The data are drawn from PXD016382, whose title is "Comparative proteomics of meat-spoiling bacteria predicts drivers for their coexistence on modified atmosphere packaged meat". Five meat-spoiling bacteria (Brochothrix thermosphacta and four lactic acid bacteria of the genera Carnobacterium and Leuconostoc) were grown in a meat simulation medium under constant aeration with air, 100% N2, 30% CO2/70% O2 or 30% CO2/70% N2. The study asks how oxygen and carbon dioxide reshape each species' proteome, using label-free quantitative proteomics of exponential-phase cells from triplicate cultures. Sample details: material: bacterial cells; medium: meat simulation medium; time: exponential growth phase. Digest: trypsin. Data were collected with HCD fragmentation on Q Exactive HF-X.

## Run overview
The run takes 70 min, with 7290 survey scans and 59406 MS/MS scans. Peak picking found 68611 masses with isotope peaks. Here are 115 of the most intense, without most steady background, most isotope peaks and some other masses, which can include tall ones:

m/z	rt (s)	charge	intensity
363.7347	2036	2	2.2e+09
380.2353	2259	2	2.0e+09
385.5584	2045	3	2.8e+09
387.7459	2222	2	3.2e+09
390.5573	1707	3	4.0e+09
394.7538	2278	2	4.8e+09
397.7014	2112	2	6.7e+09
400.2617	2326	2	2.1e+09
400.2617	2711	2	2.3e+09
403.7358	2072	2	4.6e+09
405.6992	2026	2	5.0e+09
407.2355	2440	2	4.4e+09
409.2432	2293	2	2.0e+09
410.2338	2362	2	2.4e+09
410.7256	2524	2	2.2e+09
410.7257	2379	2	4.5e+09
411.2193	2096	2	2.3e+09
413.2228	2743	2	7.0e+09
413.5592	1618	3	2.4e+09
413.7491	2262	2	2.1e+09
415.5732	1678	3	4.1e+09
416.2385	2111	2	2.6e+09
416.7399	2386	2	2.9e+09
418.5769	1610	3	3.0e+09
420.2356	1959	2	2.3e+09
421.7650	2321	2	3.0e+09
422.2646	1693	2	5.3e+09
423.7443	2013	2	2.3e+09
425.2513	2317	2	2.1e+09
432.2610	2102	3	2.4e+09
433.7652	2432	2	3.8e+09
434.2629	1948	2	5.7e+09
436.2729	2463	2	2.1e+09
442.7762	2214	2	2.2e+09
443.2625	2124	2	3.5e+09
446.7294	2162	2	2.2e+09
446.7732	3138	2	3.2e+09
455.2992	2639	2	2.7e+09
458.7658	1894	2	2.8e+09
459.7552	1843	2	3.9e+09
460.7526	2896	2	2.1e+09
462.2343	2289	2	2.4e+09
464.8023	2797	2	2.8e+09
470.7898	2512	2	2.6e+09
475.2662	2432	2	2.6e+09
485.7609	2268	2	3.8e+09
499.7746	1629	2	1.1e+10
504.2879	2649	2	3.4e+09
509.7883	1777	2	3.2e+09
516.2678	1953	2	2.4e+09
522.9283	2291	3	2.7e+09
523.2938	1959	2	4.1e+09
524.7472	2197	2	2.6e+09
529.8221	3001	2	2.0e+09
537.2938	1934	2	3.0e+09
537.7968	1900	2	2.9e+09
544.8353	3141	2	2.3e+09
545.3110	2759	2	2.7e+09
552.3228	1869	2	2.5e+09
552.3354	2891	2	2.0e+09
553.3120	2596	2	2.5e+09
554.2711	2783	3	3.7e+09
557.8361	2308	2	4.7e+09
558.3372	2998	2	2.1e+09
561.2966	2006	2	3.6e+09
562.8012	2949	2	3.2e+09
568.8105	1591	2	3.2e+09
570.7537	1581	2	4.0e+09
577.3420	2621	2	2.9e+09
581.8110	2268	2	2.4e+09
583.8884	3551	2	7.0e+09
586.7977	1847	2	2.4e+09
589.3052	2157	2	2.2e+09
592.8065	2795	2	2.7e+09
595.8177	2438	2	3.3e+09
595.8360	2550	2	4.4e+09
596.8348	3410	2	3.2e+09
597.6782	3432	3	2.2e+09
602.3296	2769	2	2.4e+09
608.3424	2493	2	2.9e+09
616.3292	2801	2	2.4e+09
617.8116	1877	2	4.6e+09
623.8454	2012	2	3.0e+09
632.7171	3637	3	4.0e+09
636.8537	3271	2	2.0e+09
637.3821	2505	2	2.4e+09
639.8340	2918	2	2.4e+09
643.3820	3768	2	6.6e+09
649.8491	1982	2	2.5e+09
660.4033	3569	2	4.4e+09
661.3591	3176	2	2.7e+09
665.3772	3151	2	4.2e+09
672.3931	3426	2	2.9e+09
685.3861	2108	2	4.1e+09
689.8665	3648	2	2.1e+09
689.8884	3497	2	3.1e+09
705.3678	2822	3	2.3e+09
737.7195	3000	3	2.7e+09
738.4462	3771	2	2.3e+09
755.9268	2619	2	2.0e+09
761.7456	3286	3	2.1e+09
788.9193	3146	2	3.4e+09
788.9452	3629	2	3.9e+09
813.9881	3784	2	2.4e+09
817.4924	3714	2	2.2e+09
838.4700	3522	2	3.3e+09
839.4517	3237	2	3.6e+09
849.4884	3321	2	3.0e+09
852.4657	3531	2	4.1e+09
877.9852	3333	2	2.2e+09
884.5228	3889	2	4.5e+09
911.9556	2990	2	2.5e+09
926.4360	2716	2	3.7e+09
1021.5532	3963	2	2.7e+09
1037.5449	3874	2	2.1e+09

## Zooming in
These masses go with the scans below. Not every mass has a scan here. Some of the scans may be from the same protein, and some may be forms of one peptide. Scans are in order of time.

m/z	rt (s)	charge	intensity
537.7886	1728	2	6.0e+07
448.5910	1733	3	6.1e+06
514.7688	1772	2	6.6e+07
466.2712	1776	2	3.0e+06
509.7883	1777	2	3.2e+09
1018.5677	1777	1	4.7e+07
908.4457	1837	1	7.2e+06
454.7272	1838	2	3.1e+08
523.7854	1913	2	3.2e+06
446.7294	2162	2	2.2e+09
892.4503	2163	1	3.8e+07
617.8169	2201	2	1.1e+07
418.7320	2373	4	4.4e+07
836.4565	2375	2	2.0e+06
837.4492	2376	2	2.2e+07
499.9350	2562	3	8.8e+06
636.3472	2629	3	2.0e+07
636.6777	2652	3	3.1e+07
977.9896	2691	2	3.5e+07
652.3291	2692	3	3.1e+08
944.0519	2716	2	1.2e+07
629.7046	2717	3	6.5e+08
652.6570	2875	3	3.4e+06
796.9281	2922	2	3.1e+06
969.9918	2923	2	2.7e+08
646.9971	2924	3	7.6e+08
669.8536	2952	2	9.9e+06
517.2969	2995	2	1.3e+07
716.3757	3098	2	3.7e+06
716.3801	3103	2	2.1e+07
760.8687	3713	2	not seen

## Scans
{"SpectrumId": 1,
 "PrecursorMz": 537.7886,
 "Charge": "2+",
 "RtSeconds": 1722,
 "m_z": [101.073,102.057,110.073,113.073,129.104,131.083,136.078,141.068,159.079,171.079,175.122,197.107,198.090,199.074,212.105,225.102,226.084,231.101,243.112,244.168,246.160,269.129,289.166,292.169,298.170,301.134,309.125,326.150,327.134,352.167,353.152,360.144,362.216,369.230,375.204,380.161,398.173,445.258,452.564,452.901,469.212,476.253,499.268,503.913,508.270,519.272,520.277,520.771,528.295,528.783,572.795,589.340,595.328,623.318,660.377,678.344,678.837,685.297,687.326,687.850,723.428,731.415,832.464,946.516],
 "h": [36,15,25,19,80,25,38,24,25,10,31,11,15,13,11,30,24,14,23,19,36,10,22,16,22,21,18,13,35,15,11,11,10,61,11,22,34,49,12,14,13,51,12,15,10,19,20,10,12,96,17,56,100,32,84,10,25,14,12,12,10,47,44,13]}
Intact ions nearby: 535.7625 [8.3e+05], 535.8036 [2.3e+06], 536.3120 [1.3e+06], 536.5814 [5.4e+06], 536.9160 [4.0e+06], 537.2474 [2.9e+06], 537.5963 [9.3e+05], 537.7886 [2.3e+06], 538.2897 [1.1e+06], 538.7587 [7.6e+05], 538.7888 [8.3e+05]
Best hit: QNTAALTEAR - secure, 99%
Source protein: Zinc-type alcohol dehydrogenase-like protein (CNY62_09460, A0A1D2K872)
Fragment assignments: 101.073 = a1; 102.057 = E immonium; 175.122 = y1; 225.102 = b2-H2O; 226.084 = b2-NH3; 243.112 = b2; 246.160 = y2; 326.150 = b3-H2O; 327.134 = b3-NH3; 375.204 = y3; 398.173 = b4-NH3; 469.212 = b5-NH3; 476.253 = y4; 528.783 = precursor-H2O^2; 589.340 = y5; 660.377 = y6; 731.415 = y7; 832.464 = y8; 946.516 = y9

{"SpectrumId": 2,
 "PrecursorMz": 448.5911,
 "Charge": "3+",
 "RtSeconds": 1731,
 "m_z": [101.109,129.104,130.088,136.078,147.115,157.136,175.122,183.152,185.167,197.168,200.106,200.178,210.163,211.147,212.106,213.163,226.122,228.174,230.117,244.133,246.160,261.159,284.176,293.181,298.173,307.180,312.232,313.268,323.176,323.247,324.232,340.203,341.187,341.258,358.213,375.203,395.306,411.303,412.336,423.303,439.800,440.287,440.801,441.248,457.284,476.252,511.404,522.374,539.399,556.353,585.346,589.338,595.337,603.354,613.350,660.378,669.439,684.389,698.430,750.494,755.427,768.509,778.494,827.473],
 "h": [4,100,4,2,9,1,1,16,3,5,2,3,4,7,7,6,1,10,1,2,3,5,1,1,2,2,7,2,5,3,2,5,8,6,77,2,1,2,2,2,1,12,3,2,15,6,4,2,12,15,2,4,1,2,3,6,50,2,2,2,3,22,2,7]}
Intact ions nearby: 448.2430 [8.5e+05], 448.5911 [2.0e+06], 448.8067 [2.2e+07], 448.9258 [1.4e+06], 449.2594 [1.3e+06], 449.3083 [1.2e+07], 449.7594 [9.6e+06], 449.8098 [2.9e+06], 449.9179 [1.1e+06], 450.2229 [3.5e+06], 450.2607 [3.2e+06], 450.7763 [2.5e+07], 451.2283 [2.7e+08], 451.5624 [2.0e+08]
Compared with scan 1, the neutral mass is about 269.19 Da heavier. The peaks in common include scan 1's y1, y2, y3, y4, y5 and y6.
Best hit: LRQNTAALTEAR - probable, 90%
Source protein: Zinc-type alcohol dehydrogenase-like protein (CNY62_09460, A0A1D2K872)
Fragment assignments: 175.122 = y1; 230.117 = y4-NH3^2; 246.160 = y2; 298.173 = b5-H2O^2; 307.180 = b5^2; 375.203 = y3; 476.252 = y4; 589.338 = y5; 595.337 = b5-H2O; 613.350 = b5; 660.378 = y6; 684.389 = b6; 755.427 = b7
Probably co-isolated: KVIVVPNK, 2+, precursor 448.81. Ions: 147.115 = y1; 228.174 = b2; 261.159 = y2; 341.258 = b3; 358.213 = y3; 457.284 = y4; 539.399 = b5; 556.353 = y5; 669.439 = y6; 750.494 = b7; 768.509 = y7

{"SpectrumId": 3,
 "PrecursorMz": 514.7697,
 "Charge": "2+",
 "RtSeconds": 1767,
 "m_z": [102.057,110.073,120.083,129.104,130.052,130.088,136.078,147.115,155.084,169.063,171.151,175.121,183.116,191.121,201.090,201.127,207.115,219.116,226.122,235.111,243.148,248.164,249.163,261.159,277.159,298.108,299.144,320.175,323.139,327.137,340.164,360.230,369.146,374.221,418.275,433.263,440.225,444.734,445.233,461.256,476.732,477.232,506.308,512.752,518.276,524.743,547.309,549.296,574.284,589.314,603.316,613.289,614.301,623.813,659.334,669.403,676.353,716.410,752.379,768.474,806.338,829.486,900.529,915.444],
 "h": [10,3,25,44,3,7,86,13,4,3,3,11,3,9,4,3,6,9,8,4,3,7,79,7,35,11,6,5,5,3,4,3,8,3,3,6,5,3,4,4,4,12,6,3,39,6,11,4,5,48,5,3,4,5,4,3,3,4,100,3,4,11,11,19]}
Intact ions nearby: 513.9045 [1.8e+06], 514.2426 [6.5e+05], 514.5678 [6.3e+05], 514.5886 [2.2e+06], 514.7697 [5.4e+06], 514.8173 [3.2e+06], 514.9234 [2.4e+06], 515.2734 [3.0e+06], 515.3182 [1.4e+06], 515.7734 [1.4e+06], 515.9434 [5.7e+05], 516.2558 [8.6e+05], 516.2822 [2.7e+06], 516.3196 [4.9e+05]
Best hit: IYYAGSAQR - secure, 99%
Source protein: Zinc-type alcohol dehydrogenase-like protein (CNY62_09460, A0A1D2K872)
Fragment assignments: 136.078 = Y immonium; 175.121 = y1; 207.115 = int YA-CO; 235.111 = int YA; 249.163 = a2; 277.159 = b2; 299.144 = int YY-CO; 327.137 = int YY; 374.221 = y3; 440.225 = b3; 461.256 = y4; 518.276 = y5; 589.314 = y6; 752.379 = y7; 915.444 = y8
Probably co-isolated: KALINEVNK, 2+, precursor 514.82. Ions: 147.115 = y1; 261.159 = y2; 360.230 = y3; 603.316 = y5; 669.403 = b6; 768.474 = b7; 829.486 = y7; 900.529 = y8

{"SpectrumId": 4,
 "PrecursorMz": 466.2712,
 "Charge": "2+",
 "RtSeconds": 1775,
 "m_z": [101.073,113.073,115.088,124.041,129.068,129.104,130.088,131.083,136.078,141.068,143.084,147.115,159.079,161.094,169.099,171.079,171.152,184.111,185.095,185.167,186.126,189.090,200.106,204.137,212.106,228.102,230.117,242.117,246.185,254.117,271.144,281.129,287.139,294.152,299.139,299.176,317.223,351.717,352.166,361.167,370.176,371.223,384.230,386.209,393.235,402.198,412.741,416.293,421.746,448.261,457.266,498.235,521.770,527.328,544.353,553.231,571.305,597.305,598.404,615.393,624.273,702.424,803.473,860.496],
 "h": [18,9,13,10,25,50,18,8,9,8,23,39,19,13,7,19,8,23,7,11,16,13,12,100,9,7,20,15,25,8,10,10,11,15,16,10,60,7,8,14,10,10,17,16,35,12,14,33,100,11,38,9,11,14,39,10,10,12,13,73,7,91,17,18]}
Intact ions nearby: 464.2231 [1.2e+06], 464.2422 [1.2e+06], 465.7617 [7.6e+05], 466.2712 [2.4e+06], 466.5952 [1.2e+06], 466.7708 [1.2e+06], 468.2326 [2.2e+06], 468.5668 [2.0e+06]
Best hit: AGTSAQVLGK - secure, 99%
Source protein: Large ribosomal subunit protein uL2 (rplB, A0A1D2JV97)
Fragment assignments: 101.073 = a2; 129.068 = b2; 129.104 = y1-H2O; 130.088 = y1-NH3; 131.083 = int GT-CO; 141.068 = int GT-H2O; 147.115 = y1; 159.079 = int GT; 161.094 = int TS-CO; 171.079 = int TS-H2O; 186.126 = y2-H2O; 189.090 = int TS; 200.106 = int AQ; 204.137 = y2; 212.106 = b3-H2O; 230.117 = b3; 287.139 = int SAQ; 299.139 = b4-H2O; 299.176 = int AQV; 317.223 = y3; 351.717 = y7^2; 370.176 = b5-H2O; 386.209 = int SAQV; 393.235 = y8-H2O^2; 416.293 = y4; 421.746 = y9-H2O^2; 457.266 = precursor-H2O^2; 498.235 = b6-H2O; 527.328 = y5-NH3; 544.353 = y5; 597.305 = b7-H2O; 615.393 = y6; 702.424 = y7; 803.473 = y8; 860.496 = y9

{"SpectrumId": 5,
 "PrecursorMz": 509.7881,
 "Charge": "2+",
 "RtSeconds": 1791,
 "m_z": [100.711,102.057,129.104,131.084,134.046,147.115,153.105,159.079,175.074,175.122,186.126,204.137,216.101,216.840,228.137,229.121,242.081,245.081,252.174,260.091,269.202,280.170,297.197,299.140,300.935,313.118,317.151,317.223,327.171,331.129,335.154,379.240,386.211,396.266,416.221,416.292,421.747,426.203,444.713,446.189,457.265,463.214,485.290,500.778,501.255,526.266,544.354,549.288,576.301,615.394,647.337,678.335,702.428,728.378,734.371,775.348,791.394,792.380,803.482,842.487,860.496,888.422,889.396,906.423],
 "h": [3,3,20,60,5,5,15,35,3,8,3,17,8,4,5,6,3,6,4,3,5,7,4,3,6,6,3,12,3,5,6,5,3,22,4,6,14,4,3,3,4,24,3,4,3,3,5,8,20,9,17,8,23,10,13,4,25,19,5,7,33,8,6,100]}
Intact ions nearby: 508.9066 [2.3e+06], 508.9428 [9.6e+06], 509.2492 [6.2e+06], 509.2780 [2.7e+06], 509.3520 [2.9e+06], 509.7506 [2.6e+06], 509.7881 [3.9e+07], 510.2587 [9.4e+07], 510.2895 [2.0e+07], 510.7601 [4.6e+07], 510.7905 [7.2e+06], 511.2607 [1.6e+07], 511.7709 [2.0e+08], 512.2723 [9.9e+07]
Against scan 4, the neutral mass is about 87.03 Da heavier. The two peak together, so the shorter may have broken off the longer in the ion source. The peaks in common include that scan's y2, y3, y4, y5, y6, y7, y8 and y9. Moved by the same mass: that scan's b2 to 216.101 (b3 here), b3 to 317.151 (b4 here).
Best hit: SAGTSAQVLGK - secure, 99%
Source protein: Large ribosomal subunit protein uL2 (rplB, A0A1D2JV97)
Fragment assignments: 129.104 = y1-H2O; 131.084 = a2; 147.115 = y1; 159.079 = b2; 186.126 = y2-H2O; 204.137 = y2; 216.101 = b3; 299.140 = b4-H2O; 317.151 = b4; 317.223 = y3; 386.211 = int SAQV; 416.292 = y4; 421.747 = y9-H2O^2; 457.265 = y10-H2O^2; 500.778 = precursor-H2O^2; 544.354 = y5; 615.394 = y6; 702.428 = y7; 803.482 = y8; 842.487 = y9-H2O; 860.496 = y9

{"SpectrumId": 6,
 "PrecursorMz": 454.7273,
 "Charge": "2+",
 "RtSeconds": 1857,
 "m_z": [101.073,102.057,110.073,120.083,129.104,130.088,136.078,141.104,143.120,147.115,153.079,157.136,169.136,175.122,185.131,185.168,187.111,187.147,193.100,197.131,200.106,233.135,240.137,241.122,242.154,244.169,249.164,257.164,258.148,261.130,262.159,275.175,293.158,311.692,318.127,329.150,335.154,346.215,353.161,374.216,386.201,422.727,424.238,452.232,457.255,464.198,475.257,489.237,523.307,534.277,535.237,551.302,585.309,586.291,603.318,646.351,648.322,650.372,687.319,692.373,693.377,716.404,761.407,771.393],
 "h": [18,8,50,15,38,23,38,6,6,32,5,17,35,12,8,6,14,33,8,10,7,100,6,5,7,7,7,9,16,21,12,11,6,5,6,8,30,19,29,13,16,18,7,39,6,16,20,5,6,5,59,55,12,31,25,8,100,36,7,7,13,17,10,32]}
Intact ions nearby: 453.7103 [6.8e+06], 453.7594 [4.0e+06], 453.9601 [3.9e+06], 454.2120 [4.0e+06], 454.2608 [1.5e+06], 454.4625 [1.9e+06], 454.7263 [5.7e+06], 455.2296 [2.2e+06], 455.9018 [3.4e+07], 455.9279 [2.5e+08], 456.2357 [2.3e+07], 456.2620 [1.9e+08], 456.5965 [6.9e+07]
Best hit: M[+15.9949]ILAEC[+57.0215]R - secure, 99%
Source protein: Large ribosomal subunit protein uL2 (rplB, A0A1D2JV97)
Fragment assignments: 102.057 = E immonium; 175.122 = y1; 197.131 = b2-CH4SO; 233.135 = a2; 261.130 = b2; 318.127 = y2-NH3; 335.154 = y2; 374.216 = b3; 422.727 = precursor-CH4SO^2; 464.198 = y3; 535.237 = y4; 648.322 = y5; 761.407 = y6

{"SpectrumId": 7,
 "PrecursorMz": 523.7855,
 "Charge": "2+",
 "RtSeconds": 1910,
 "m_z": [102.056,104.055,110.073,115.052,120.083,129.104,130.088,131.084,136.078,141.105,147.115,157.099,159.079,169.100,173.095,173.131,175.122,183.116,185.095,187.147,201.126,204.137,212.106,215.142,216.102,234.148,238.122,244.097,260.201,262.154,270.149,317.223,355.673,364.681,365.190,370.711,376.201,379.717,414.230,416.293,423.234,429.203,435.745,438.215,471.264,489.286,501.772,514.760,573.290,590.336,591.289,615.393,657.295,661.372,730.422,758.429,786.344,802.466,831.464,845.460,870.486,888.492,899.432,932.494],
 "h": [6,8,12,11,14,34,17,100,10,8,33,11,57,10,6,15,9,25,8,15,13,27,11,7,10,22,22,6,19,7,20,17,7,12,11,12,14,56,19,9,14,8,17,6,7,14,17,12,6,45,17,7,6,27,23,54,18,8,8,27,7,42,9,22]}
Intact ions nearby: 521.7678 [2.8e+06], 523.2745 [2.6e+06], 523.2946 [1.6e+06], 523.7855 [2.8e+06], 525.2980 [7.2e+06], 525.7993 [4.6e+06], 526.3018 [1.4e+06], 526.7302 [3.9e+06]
Relative to scan 5, this peptide measures about 27.99 Da heavier. Recurring here: that scan's b2, b3, y1, y2, y3, y4 and y6. Moved by the same mass: that scan's y7 to 730.422, y8 to 831.464, y9 to 888.492.
Best hit: SAGTS[+27.9949]AQVLGK - probable, 90%
Source protein: Large ribosomal subunit protein uL2 (rplB, A0A1D2JV97)
Fragment assignments: 129.104 = y1-H2O; 130.088 = y1-NH3; 131.084 = a2; 147.115 = y1; 159.079 = b2; 204.137 = y2; 216.102 = b3; 317.223 = y3; 416.293 = y4; 435.745 = y9-H2O^2; 471.264 = y10-H2O^2; 615.393 = y6; 730.422 = y7; 831.464 = y8; 870.486 = y9-H2O; 888.492 = y9

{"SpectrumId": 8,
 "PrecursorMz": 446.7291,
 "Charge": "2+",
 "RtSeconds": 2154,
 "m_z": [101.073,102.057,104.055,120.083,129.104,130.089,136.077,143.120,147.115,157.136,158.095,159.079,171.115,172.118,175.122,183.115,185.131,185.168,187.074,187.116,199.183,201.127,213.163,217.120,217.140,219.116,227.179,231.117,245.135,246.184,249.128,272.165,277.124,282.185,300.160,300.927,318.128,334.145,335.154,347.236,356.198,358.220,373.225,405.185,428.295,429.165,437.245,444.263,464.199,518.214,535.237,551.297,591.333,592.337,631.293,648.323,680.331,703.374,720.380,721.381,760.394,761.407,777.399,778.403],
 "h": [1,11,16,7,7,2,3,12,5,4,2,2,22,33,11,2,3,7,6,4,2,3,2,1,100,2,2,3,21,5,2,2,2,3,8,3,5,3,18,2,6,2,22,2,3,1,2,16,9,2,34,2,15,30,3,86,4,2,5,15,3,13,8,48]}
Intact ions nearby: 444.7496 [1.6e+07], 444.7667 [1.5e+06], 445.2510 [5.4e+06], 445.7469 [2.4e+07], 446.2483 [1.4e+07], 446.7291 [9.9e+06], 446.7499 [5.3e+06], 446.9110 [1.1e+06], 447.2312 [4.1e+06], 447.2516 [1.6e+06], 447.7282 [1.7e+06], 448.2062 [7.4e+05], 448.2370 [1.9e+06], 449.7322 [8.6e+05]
Against scan 6, this peptide measures about 16.00 Da lighter. Recurring here: that scan's y1, y2, y3, y4, y5 and y6. Moved by the same mass: that scan's b2 to 245.135, b3 to 358.220.
Best hit: MILAEC[+57.0215]R - secure, 99%
Source protein: Large ribosomal subunit protein uL2 (rplB, A0A1D2JV97)
Fragment assignments: 102.057 = E immonium; 104.055 = M immonium; 157.136 = int LA-CO; 158.095 = y1-NH3; 175.122 = y1; 185.131 = int LA; 199.183 = int IL-CO; 217.140 = a2; 227.179 = int IL; 245.135 = b2; 318.128 = y2-NH3; 335.154 = y2; 358.220 = b3; 464.199 = y3; 518.214 = y4-NH3; 535.237 = y4; 631.293 = y5-NH3; 648.323 = y5; 761.407 = y6

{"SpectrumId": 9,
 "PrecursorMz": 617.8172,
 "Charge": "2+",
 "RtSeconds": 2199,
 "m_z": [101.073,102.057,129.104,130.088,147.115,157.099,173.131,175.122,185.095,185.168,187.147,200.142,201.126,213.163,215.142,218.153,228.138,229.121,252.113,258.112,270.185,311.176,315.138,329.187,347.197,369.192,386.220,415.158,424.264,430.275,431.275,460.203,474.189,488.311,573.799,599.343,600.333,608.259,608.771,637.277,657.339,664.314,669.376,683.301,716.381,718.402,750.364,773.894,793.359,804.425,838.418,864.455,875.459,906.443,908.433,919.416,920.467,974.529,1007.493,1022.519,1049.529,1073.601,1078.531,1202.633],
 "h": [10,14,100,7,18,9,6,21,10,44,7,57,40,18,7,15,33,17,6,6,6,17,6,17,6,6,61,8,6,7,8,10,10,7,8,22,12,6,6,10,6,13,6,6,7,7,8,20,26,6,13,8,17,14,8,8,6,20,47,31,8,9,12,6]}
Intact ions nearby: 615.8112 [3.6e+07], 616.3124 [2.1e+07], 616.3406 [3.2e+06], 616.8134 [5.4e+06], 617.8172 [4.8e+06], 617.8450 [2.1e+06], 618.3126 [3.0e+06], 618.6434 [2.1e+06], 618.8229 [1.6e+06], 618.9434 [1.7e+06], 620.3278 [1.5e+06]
Best hit: [+57.0215]-VATIEYDPNR - probable, 85%
Source protein: Large ribosomal subunit protein uL2 (rplB, A0A1D2JV97)
Fragment assignments: 102.057 = E immonium; 129.104 = a1; 157.099 = b1; 175.122 = y1; 187.147 = int TI-CO; 200.142 = a2; 215.142 = int TI; 228.138 = b2; 311.176 = b3-H2O; 329.187 = b3; 369.192 = y3-NH3; 386.220 = y3; 424.264 = b4-H2O; 664.314 = y5; 793.359 = y6; 906.443 = y7; 1007.493 = y8; 1078.531 = y9

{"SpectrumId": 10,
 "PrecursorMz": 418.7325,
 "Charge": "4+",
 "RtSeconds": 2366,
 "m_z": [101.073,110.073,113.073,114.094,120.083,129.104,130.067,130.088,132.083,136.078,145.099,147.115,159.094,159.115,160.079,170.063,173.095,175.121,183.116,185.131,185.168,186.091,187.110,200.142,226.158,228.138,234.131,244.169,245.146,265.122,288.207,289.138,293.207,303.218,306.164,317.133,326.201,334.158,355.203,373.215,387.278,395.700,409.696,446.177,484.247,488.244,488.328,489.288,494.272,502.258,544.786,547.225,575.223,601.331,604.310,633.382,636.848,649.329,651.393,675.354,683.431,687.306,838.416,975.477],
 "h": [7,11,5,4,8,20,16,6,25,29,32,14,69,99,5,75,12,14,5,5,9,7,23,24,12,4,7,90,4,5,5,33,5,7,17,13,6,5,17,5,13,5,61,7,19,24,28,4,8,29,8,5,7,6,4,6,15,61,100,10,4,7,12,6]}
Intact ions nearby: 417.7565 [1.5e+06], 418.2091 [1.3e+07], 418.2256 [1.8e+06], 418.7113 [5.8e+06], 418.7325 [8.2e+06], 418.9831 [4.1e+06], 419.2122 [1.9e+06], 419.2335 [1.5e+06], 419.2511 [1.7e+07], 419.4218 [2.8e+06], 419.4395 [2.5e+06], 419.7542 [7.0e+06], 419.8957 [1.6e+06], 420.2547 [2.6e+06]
Best hit: TANIALIHYADGEKR - secure, 99%
Source protein: Large ribosomal subunit protein uL2 (rplB, A0A1D2JV97)
Fragment assignments: 110.073 = H immonium; 136.078 = Y immonium; 145.099 = a2; 173.095 = b2; 175.121 = y1; 245.146 = y4^2; 303.218 = y2; 488.244 = y8^2; 489.288 = y4; 544.786 = y9^2; 601.331 = y10^2; 604.310 = y5; 636.848 = y11^2; 675.354 = y6; 838.416 = y7; 975.477 = y8

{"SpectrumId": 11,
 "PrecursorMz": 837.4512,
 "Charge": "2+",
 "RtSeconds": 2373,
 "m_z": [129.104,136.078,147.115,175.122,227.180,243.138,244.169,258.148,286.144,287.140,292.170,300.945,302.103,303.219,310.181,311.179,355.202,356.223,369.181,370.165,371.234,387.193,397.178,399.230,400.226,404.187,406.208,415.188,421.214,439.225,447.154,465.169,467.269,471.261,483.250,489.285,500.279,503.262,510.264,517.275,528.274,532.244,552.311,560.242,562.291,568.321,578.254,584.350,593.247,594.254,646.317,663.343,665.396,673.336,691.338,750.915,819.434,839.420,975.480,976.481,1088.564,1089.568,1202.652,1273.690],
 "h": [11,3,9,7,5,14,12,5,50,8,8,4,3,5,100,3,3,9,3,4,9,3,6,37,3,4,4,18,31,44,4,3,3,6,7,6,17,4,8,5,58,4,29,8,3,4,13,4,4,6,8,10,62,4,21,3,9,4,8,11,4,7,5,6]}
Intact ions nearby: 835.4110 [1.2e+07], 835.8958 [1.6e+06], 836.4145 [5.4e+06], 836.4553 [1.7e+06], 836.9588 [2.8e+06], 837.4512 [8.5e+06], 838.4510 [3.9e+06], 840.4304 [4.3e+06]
Best hit: TANIALIHYADGEKR isolated at M+2 - uncertain, 55%
Source protein: Large ribosomal subunit protein uL2 (rplB, A0A1D2JV97), if the peptide is right
Fragment assignments: 136.078 = Y immonium; 175.122 = y1; 287.140 = b3; 303.219 = y2; 400.226 = b4; 471.261 = b5; 489.285 = y4; 584.350 = b6; 975.480 = y8; 976.481 = y8+i; 1088.564 = y9; 1089.568 = y9+i

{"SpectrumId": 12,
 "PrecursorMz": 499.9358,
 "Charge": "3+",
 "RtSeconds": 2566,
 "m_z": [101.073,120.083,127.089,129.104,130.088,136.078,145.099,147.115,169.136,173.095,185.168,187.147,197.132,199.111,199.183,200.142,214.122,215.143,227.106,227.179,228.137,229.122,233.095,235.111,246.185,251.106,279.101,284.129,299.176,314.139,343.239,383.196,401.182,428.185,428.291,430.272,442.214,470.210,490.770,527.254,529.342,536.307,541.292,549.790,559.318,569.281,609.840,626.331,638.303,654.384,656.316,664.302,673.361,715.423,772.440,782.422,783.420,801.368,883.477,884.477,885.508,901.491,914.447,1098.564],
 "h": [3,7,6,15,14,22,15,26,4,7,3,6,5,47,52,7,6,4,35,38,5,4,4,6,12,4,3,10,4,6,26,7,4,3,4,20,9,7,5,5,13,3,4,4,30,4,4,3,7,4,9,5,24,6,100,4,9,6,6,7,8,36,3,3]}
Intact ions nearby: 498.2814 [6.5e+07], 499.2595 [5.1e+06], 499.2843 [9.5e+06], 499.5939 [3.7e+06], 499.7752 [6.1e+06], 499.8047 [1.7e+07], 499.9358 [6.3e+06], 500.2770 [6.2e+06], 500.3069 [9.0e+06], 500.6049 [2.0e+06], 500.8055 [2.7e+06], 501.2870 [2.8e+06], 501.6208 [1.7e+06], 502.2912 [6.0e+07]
Best hit: TANIALIHYAD[-18.0106]GEK - outside chance, 30%; else TANIALIHYADGE[-18.0106]K - outside chance, 10%
Source protein: Large ribosomal subunit protein uL2 (rplB, A0A1D2JV97), if the peptide is right
Fragment assignments, taking the likeliest candidate: 129.104 = y1-H2O; 130.088 = y1-NH3; 136.078 = Y immonium; 145.099 = a2; 147.115 = y1; 173.095 = b2; 383.196 = b4-NH3; 401.182 = y7^2; 490.770 = b9-NH3^2; 549.790 = y10^2; 664.302 = y6; 801.368 = y7; 914.447 = y8; 1098.564 = y10

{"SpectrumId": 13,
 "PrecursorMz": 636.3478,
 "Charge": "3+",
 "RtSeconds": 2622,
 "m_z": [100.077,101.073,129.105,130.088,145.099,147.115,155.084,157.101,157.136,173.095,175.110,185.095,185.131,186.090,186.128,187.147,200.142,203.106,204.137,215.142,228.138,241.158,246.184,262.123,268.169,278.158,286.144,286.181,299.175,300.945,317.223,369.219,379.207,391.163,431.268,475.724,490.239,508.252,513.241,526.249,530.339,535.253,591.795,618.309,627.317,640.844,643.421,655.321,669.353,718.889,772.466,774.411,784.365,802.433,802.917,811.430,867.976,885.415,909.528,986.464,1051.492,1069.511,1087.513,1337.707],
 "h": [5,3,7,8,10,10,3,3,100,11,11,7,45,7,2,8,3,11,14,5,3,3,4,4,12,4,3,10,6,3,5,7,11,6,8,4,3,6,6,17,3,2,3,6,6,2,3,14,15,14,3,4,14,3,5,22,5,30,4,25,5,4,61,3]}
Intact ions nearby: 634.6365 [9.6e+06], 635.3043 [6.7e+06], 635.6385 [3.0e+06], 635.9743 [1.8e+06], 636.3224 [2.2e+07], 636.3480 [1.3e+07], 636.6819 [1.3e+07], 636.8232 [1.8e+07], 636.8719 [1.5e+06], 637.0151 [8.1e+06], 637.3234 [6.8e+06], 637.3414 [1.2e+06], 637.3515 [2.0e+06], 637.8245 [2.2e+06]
Best hit: ATIGQVGNEQHELVNIGK - secure, 99%
Source protein: Large ribosomal subunit protein uL2 (rplB, A0A1D2JV97)
Fragment assignments: 101.073 = Q immonium; 129.105 = y1-H2O; 130.088 = y1-NH3; 145.099 = a2; 147.115 = y1; 155.084 = b2-H2O; 173.095 = b2; 186.128 = y2-H2O; 204.137 = y2; 268.169 = b3-H2O; 286.181 = b3; 299.175 = int IGQ; 317.223 = y3; 431.268 = y4; 530.339 = y5; 640.844 = y11^2; 643.421 = y6; 669.353 = y12^2; 718.889 = y13^2; 772.466 = y7; 774.411 = y14-NH3^2; 802.433 = y15-H2O^2; 802.917 = y15-NH3^2; 811.430 = y15^2; 867.976 = y16^2; 909.528 = y8; 1337.707 = y12
Probably co-isolated: AITTTEFETMK, 2+, precursor 636.32. Ions: 185.131 = b2; 278.158 = y2; 379.207 = y3; 508.252 = y4; 655.321 = y5; 784.365 = y6; 885.415 = y7; 986.464 = y8; 1087.513 = y9

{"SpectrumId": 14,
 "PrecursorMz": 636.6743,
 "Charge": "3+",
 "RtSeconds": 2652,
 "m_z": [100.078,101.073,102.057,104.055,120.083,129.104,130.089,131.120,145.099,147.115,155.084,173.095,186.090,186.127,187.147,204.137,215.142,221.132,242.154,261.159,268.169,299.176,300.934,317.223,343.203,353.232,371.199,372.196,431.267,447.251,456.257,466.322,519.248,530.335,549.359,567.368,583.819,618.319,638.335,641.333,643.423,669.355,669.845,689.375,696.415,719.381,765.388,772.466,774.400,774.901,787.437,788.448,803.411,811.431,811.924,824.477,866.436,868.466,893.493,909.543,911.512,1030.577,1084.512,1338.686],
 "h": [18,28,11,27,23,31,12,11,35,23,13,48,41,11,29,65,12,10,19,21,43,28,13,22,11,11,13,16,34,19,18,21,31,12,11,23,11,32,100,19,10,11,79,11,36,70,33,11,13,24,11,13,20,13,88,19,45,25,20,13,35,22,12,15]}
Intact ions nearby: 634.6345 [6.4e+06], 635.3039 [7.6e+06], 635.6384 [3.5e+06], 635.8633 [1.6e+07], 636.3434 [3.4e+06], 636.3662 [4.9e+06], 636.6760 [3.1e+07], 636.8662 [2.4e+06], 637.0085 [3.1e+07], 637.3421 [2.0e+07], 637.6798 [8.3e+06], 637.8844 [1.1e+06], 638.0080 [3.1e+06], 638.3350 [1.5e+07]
Against scan 13, this peptide measures about 0.98 Da heavier. Shared peaks include that scan's b2, y1, y2, y3, y4, y5, y6 and y7. Shifted by that mass, divided by the ion's charge: that scan's y11^2 to 641.333, y12 to 1338.686, y12^2 to 669.845, y13^2 to 719.381, y15^2 to 811.924.
Best hit: ATIGQVGN[+0.9840]EQHELVNIGK - secure, 98%
Source protein: Large ribosomal subunit protein uL2 (rplB, A0A1D2JV97)
Fragment assignments: 101.073 = Q immonium; 102.057 = E immonium; 129.104 = y1-H2O; 130.089 = y1-NH3; 145.099 = a2; 147.115 = y1; 155.084 = b2-H2O; 173.095 = b2; 186.090 = int GQ; 186.127 = y2-H2O; 187.147 = int TI-CO; 204.137 = y2; 215.142 = int TI; 268.169 = b3-H2O; 299.176 = int IGQ; 317.223 = y3; 343.203 = b4; 431.267 = y4; 530.335 = y5; 583.819 = y10^2; 641.333 = y11^2; 643.423 = y6; 669.845 = y12^2; 719.381 = y13^2; 772.466 = y7; 774.400 = y14-H2O^2; 774.901 = y14-NH3^2; 803.411 = y15-NH3^2; 811.924 = y15^2; 868.466 = y16^2; 1338.686 = y12

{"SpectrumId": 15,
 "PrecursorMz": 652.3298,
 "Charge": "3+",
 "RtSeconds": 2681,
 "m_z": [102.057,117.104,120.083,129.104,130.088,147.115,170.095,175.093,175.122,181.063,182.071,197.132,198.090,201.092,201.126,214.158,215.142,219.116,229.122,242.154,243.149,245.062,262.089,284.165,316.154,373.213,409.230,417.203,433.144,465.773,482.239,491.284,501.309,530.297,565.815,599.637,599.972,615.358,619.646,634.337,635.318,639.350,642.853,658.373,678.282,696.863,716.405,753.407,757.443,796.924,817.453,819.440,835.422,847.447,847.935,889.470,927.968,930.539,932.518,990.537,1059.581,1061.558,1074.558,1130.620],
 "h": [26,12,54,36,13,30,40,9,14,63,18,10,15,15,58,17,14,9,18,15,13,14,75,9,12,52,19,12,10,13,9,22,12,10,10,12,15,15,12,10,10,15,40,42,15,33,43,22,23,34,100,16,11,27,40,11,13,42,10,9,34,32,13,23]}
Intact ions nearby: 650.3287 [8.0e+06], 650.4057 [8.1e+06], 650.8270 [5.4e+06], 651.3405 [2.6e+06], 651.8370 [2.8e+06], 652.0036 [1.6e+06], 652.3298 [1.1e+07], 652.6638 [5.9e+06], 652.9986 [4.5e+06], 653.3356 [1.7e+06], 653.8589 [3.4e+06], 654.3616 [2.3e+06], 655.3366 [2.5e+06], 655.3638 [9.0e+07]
Best hit: NM[+15.9949]TSLDFAEITTNKPEK - secure, 99%
Source protein: Large ribosomal subunit protein uL2 (rplB, A0A1D2JV97)
Fragment assignments: 102.057 = E immonium; 120.083 = F immonium; 129.104 = y1-H2O; 130.088 = y1-NH3; 147.115 = y1; 197.132 = int IT-H2O; 198.090 = b2-CH4SO; 201.092 = int AE; 201.126 = int SL; 215.142 = int IT; 219.116 = int FA; 229.122 = int LD; 242.154 = y4-H2O^2; 243.149 = int NK; 245.062 = b2-NH3; 262.089 = b2; 316.154 = int SLD; 373.213 = y3; 409.230 = y7^2; 417.203 = int TSLD; 433.144 = b4-NH3; 465.773 = y8^2; 501.309 = y4; 530.297 = y9^2; 565.815 = y10^2; 615.358 = y5; 639.350 = y11^2; 678.282 = b6; 696.863 = y12^2; 716.405 = y6; 753.407 = y13^2; 796.924 = y14^2; 817.453 = y7; 847.447 = y15^2; 930.539 = y8; 1059.581 = y9; 1130.620 = y10

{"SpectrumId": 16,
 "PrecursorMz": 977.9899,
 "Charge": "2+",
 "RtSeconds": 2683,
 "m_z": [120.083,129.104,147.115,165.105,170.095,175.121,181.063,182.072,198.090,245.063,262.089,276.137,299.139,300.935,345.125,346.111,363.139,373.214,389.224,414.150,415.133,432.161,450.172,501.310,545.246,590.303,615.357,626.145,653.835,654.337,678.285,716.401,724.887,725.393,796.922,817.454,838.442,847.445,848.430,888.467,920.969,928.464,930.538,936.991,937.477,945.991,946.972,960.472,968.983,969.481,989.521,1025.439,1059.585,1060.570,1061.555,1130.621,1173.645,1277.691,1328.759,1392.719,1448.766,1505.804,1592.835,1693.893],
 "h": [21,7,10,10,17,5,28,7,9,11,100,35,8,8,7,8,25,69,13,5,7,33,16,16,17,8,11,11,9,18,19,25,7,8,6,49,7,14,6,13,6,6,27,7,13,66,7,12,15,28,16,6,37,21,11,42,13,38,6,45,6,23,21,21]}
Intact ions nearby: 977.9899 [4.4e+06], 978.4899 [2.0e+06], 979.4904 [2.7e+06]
The same neutral mass as scan 15, at another charge and at about the same time. The peaks in common include that scan's y5, y6, y7, y8, y9, y10, y14^2 and y15^2.
Best hit: NM[+15.9949]TSLDFAEITTNKPEK - secure, 99%
Source protein: Large ribosomal subunit protein uL2 (rplB, A0A1D2JV97)
Fragment assignments: 120.083 = F immonium; 129.104 = y1-H2O; 147.115 = y1; 198.090 = b2-CH4SO; 245.063 = b2-NH3; 262.089 = b2; 299.139 = b3-CH4SO; 345.125 = b3-H2O; 346.111 = b3-NH3; 363.139 = b3; 373.214 = y3; 432.161 = b4-H2O; 450.172 = b4; 501.310 = y4; 545.246 = b5-H2O; 615.357 = y5; 678.285 = b6; 716.401 = y6; 796.922 = y14^2; 817.454 = y7; 838.442 = y15-H2O^2; 847.445 = y15^2; 920.969 = y16^2; 930.538 = y8; 945.991 = precursor-CH4SO^2; 968.983 = precursor-H2O^2; 969.481 = precursor-NH3^2; 1025.439 = b9; 1059.585 = y9; 1130.621 = y10; 1277.691 = y11; 1392.719 = y12; 1505.804 = y13; 1592.835 = y14; 1693.893 = y15

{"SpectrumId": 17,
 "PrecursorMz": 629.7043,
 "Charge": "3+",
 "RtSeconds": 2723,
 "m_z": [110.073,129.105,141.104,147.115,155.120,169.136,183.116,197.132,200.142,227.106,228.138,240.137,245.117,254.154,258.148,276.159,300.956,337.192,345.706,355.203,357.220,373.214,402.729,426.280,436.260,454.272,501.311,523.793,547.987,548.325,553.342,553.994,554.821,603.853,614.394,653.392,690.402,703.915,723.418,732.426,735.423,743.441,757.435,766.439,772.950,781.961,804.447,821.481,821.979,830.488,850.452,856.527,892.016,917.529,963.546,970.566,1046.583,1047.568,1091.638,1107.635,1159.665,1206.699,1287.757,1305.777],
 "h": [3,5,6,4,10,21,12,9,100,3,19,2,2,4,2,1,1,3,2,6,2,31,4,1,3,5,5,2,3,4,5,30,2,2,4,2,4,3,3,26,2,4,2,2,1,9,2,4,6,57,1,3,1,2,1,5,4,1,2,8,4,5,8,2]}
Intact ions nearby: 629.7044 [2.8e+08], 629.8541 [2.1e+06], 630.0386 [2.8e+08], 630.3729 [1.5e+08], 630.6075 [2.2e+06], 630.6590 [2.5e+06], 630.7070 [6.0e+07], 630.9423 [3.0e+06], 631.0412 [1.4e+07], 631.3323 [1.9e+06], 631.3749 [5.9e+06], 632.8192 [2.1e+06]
Best hit: NIPVGTVVHNIELKPEK - secure, 99%
Source protein: Large ribosomal subunit protein uL2 (rplB, A0A1D2JV97)
Fragment assignments: 110.073 = H immonium; 129.105 = y1-H2O; 147.115 = y1; 169.136 = int PV-CO; 197.132 = int PV; 200.142 = a2; 227.106 = int PE; 228.138 = b2; 254.154 = int PVG; 258.148 = y2-H2O; 276.159 = y2; 355.203 = y3-H2O; 357.220 = int VGTV; 373.214 = y3; 454.272 = int PVGTV; 501.311 = y4; 553.342 = int PVGTVV; 553.994 = y15^3; 603.853 = y10^2; 614.394 = y5; 653.392 = y11^2; 703.915 = y12^2; 723.418 = y13-H2O^2; 732.426 = y13^2; 743.441 = y6; 772.950 = y14-H2O^2; 781.961 = y14^2; 821.481 = y15-H2O^2; 821.979 = y15-NH3^2; 830.488 = y15^2; 856.527 = y7; 917.529 = b9; 970.566 = y8; 1107.635 = y9; 1206.699 = y10; 1287.757 = y11-H2O; 1305.777 = y11

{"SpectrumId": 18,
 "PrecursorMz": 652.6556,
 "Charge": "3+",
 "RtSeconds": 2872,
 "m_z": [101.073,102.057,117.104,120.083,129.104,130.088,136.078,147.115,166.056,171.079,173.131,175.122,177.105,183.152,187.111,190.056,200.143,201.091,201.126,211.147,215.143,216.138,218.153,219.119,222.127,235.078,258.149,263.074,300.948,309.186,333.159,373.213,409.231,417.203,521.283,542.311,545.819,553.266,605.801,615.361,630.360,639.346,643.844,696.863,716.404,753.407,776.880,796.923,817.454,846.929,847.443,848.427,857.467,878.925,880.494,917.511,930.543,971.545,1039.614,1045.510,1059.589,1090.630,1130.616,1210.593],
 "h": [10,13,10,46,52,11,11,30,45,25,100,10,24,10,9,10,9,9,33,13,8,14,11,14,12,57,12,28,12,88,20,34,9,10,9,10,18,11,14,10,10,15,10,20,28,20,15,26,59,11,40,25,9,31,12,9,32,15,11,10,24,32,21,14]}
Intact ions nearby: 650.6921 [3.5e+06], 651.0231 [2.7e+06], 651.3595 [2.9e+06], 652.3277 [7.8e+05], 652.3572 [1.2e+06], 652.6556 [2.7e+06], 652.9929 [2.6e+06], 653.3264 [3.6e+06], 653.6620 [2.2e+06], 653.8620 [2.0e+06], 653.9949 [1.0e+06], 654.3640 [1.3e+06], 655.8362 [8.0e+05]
Compared with scan 15, this peptide measures about 0.98 Da heavier. Recurring here: that scan's y8, y9, y10, y11^2, y12^2, y13^2, y14^2 and y15^2. Shifted by that mass: scan 15's b2 to 263.074.
Best hit: N[+0.9840]M[+15.9949]TSLDFAEITTNKPEK - secure, 99%
Source protein: Large ribosomal subunit protein uL2 (rplB, A0A1D2JV97)
Fragment assignments: 102.057 = E immonium; 120.083 = F immonium; 129.104 = y1-H2O; 130.088 = y1-NH3; 147.115 = y1; 187.111 = y3^2; 235.078 = a2; 258.149 = y2-H2O; 263.074 = b2; 373.213 = y3; 409.231 = y7^2; 417.203 = int TSLD; 615.361 = y5; 639.346 = y11^2; 696.863 = y12^2; 716.404 = y6; 753.407 = y13^2; 796.923 = y14^2; 817.454 = y7; 847.443 = y15^2; 930.543 = y8; 1059.589 = y9; 1130.616 = y10

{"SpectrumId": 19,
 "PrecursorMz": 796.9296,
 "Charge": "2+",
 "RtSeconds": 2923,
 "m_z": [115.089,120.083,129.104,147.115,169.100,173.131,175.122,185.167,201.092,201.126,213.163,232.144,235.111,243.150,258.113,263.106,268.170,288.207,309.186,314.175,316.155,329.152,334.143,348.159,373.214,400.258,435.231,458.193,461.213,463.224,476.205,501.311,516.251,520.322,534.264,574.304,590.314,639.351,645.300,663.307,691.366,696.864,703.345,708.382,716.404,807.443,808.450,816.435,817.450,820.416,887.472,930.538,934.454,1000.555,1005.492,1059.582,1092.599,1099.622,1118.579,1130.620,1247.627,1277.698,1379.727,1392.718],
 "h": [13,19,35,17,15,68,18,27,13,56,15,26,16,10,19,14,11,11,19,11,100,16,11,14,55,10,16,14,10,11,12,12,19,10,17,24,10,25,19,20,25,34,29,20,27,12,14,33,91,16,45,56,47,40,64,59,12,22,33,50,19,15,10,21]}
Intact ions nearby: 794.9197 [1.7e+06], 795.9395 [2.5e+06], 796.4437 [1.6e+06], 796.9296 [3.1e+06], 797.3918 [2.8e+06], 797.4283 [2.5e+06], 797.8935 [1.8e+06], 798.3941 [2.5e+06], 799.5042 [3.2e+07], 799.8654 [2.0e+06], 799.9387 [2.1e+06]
Compared with scan 16, this peptide measures about 362.12 Da lighter. Shared peaks include scan 16's y4, y6, y7, y8, y9, y10, y11 and y12. Shifted by that mass: that scan's b9 to 663.307 (b6 here).
Best hit: SLDFAEITTNKPEK - probable, 90%
Source protein: Large ribosomal subunit protein uL2 (rplB, A0A1D2JV97)
Fragment assignments: 120.083 = F immonium; 129.104 = y1-H2O; 147.115 = y1; 173.131 = a2; 201.126 = b2; 235.111 = int DF-CO; 243.150 = int NK; 263.106 = int DF; 314.175 = int AEI; 316.155 = b3; 334.143 = int DFA; 348.159 = int FAE; 373.214 = y3; 435.231 = a4; 463.224 = b4; 501.311 = y4; 516.251 = b5-H2O; 534.264 = b5; 639.351 = y11^2; 645.300 = b6-H2O; 663.307 = b6; 696.864 = y12^2; 716.404 = y6; 817.450 = y7; 930.538 = y8; 1059.582 = y9; 1130.620 = y10; 1277.698 = y11; 1392.718 = y12

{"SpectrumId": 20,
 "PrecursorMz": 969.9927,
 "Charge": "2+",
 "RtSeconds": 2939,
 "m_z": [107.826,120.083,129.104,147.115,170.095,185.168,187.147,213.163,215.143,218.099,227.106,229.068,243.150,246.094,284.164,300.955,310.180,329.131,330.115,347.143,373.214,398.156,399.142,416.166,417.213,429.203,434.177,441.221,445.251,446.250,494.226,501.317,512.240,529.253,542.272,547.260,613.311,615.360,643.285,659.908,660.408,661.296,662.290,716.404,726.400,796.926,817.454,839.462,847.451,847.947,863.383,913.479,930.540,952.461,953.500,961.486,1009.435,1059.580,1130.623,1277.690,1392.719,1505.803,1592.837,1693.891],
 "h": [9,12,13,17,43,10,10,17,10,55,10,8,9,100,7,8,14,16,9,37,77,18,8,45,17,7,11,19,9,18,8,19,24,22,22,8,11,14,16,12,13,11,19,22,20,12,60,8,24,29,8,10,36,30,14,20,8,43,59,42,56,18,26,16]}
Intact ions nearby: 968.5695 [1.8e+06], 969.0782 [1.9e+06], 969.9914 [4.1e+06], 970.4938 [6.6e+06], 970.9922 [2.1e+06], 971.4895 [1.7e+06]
Against scan 16, the neutral mass is about 15.99 Da lighter. Recurring here: scan 16's y10, y11, y12, y13, y14, y14^2, y15 and y15^2. Moved by the same mass: that scan's b2 to 246.094, b3 to 347.143, b4 to 434.177, b6 to 662.290, b9 to 1009.435.
Best hit: NMTSLDFAEITTNKPEK - secure, 99%
Source protein: Large ribosomal subunit protein uL2 (rplB, A0A1D2JV97)
Fragment assignments: 120.083 = F immonium; 129.104 = y1-H2O; 147.115 = y1; 187.147 = int IT-CO; 215.143 = int IT; 218.099 = a2; 227.106 = int PE; 229.068 = b2-NH3; 243.150 = int NK; 246.094 = b2; 329.131 = b3-H2O; 330.115 = b3-NH3; 347.143 = b3; 373.214 = y3; 416.166 = b4-H2O; 434.177 = b4; 529.253 = b5-H2O; 547.260 = b5; 615.360 = y5; 662.290 = b6; 716.404 = y6; 796.926 = y14^2; 817.454 = y7; 847.451 = y15^2; 847.947 = y15^2+i; 930.540 = y8; 961.486 = precursor-NH3^2; 1009.435 = b9; 1059.580 = y9; 1130.623 = y10; 1277.690 = y11; 1392.719 = y12; 1505.803 = y13; 1592.837 = y14; 1693.891 = y15

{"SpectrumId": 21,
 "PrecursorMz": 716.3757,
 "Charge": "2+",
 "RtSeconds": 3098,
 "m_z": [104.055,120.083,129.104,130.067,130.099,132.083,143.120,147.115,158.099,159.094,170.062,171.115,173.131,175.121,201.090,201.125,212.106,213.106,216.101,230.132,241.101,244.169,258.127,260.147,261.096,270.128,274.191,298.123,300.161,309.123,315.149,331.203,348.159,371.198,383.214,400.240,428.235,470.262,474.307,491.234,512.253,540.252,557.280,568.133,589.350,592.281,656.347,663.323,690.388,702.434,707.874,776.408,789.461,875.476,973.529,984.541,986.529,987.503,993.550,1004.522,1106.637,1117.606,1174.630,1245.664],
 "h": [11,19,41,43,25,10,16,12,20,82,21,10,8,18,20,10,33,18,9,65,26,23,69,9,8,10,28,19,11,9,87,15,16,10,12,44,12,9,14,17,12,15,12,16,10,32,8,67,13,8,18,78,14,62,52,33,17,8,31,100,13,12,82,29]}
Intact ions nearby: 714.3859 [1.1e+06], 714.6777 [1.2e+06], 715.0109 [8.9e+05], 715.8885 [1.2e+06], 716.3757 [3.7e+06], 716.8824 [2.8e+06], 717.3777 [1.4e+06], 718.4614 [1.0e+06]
Best hit: WAGIEVIATC[+57.0215]SPK - probable, 90%
Source protein: Zinc-type alcohol dehydrogenase-like protein (CNY62_09460, A0A1D2K872)
Fragment assignments: 129.104 = y1-H2O; 143.120 = int GI-CO; 147.115 = y1; 159.094 = W immonium; 171.115 = int GI; 230.132 = a2; 244.169 = y2; 258.127 = b2; 300.161 = int GIE; 315.149 = b3; 331.203 = y3; 371.198 = int AGIE; 400.240 = a4; 428.235 = b4; 491.234 = y4; 557.280 = b5; 592.281 = y5; 656.347 = b6; 663.323 = y6; 776.408 = y7; 875.476 = y8; 987.503 = y9-NH3; 1004.522 = y9; 1117.606 = y10; 1174.630 = y11; 1245.664 = y12
Probably co-isolated: NPNLGFVTVTDVR, 2+, precursor 716.40. Ions: 175.121 = y1; 212.106 = b2; 274.191 = y2; 690.388 = y6; 789.461 = y7; 993.550 = y9; 1106.637 = y10

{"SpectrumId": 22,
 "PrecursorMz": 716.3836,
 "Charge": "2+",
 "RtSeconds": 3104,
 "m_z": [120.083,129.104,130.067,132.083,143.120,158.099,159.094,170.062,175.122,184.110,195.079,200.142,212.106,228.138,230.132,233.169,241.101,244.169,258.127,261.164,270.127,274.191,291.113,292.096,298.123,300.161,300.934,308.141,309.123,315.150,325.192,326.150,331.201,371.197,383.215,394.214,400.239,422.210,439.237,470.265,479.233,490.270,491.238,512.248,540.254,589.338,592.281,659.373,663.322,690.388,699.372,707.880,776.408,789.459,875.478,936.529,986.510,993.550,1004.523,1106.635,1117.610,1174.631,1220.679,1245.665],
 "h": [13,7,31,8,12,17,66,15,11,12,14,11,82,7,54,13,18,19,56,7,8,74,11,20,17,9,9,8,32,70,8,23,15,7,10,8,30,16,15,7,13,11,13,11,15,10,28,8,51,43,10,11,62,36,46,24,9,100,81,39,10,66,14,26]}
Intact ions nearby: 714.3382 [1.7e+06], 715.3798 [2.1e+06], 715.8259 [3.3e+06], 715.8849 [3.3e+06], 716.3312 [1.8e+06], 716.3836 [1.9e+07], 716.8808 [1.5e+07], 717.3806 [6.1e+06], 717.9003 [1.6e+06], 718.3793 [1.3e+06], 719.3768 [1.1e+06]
The same precursor as scan 21 and at about the same time. Recurring here: that scan's y5, y6, y7, y8, y9, y10, y11 and y12.
Best hit: WAGIEVIATC[+57.0215]SPK - probable, 90%
Source protein: Zinc-type alcohol dehydrogenase-like protein (CNY62_09460, A0A1D2K872)
Fragment assignments: 129.104 = y1-H2O; 159.094 = W immonium; 230.132 = a2; 244.169 = y2; 258.127 = b2; 300.161 = int GIE; 315.150 = b3; 331.201 = y3; 371.197 = int AGIE; 491.238 = y4; 592.281 = y5; 663.322 = y6; 776.408 = y7; 875.478 = y8; 986.510 = y9-H2O; 1004.523 = y9; 1117.610 = y10; 1174.631 = y11; 1245.665 = y12
Probably co-isolated: NPNLGFVTVTDVR, 2+, precursor 716.40. Ions: 175.122 = y1; 212.106 = b2; 274.191 = y2; 326.150 = b3; 439.237 = b4; 490.270 = y4; 589.338 = y5; 690.388 = y6; 789.459 = y7; 936.529 = y8; 993.550 = y9; 1106.635 = y10; 1220.679 = y11

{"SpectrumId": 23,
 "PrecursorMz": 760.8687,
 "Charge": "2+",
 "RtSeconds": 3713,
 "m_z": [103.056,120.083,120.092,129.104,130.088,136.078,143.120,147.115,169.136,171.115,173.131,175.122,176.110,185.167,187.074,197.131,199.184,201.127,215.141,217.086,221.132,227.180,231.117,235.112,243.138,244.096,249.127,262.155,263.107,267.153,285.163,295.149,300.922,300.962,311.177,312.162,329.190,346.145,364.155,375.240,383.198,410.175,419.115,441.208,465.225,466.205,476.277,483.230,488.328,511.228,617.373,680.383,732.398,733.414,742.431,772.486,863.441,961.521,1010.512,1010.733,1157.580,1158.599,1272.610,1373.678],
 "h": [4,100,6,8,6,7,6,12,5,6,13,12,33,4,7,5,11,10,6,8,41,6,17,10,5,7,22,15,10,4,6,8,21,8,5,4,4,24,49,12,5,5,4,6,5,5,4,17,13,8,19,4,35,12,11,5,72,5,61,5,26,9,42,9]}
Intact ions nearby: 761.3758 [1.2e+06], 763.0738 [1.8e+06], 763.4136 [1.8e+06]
Best hit: FTDFFMDEIISR - secure, 99%
Source protein: Dephospho-CoA kinase (CNY62_04655, A0A1D2K9G4)
Fragment assignments: 120.083 = F immonium; 173.131 = int IS-CO; 175.122 = y1; 199.184 = int II-CO; 201.127 = int IS; 215.141 = int EI-CO; 217.086 = int TD; 221.132 = a2; 227.180 = int II; 231.117 = b2-H2O; 235.112 = int DF-CO; 243.138 = int EI; 249.127 = b2; 262.155 = y2; 263.107 = int DF; 267.153 = int FF-CO; 295.149 = int FF; 346.145 = b3-H2O; 364.155 = b3; 375.240 = y3; 410.175 = int DFF; 483.230 = a4; 488.328 = y4; 511.228 = b4; 617.373 = y5; 732.398 = y6; 863.441 = y7; 1010.512 = y8; 1157.580 = y9; 1272.610 = y10

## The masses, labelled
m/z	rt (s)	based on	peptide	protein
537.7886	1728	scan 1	QNTAALTEAR	Zinc-type alcohol dehydrogenase-like protein (A0A1D2K872)
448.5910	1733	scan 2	LRQNTAALTEAR	Zinc-type alcohol dehydrogenase-like protein (A0A1D2K872)
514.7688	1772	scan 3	IYYAGSAQR	Zinc-type alcohol dehydrogenase-like protein (A0A1D2K872)
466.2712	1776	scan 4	AGTSAQVLGK	rplB
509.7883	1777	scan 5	SAGTSAQVLGK	rplB
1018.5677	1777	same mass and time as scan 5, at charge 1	SAGTSAQVLGK	rplB
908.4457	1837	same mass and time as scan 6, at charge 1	M[+15.9949]ILAEC[+57.0215]R	rplB
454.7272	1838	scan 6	M[+15.9949]ILAEC[+57.0215]R	rplB
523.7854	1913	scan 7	SAGTS[+27.9949]AQVLGK	rplB
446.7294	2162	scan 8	MILAEC[+57.0215]R	rplB
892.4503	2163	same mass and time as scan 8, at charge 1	MILAEC[+57.0215]R	rplB
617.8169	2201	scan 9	[+57.0215]-VATIEYDPNR	rplB
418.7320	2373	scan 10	TANIALIHYADGEKR	rplB
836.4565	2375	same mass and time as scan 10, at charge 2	TANIALIHYADGEKR	rplB
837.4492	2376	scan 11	TANIALIHYADGEKR isolated at M+2 (uncertain)	rplB, if the peptide is right
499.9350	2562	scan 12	TANIALIHYAD[-18.0106]GEK (only a guess)	rplB, if the peptide is right
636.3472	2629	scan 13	ATIGQVGNEQHELVNIGK	rplB
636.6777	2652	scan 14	ATIGQVGN[+0.9840]EQHELVNIGK	rplB
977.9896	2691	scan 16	NM[+15.9949]TSLDFAEITTNKPEK	rplB
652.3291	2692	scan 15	NM[+15.9949]TSLDFAEITTNKPEK	rplB
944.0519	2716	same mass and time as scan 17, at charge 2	NIPVGTVVHNIELKPEK	rplB
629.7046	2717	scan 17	NIPVGTVVHNIELKPEK	rplB
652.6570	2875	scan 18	N[+0.9840]M[+15.9949]TSLDFAEITTNKPEK	rplB
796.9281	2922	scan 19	SLDFAEITTNKPEK	rplB
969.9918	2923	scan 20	NMTSLDFAEITTNKPEK	rplB
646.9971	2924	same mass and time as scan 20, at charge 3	NMTSLDFAEITTNKPEK	rplB
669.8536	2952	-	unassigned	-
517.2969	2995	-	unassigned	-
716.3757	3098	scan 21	WAGIEVIATC[+57.0215]SPK	Zinc-type alcohol dehydrogenase-like protein (A0A1D2K872)
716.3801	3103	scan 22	WAGIEVIATC[+57.0215]SPK	Zinc-type alcohol dehydrogenase-like protein (A0A1D2K872)
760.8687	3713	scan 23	FTDFFMDEIISR	Dephospho-CoA kinase (A0A1D2K9G4)

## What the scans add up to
- Scans 1, 2, 3, 21 and 22: 4 peptides of Zinc-type alcohol dehydrogenase-like protein (CNY62_09460, A0A1D2K872). These scans cover residues 55-66, 92-100 and 178-190 of its 347 residues.
- Scans 4, 5, 6, 7, 8, 9, 10, 13, 14, 15, 16, 17, 18, 19 and 20: 9 peptides of Large ribosomal subunit protein uL2 (rplB, A0A1D2JV97). These scans cover residues 15-31, 78-102, 134-150, 157-167 and 184-208 of its 277 residues. Scans 11 and 12 may belong here too.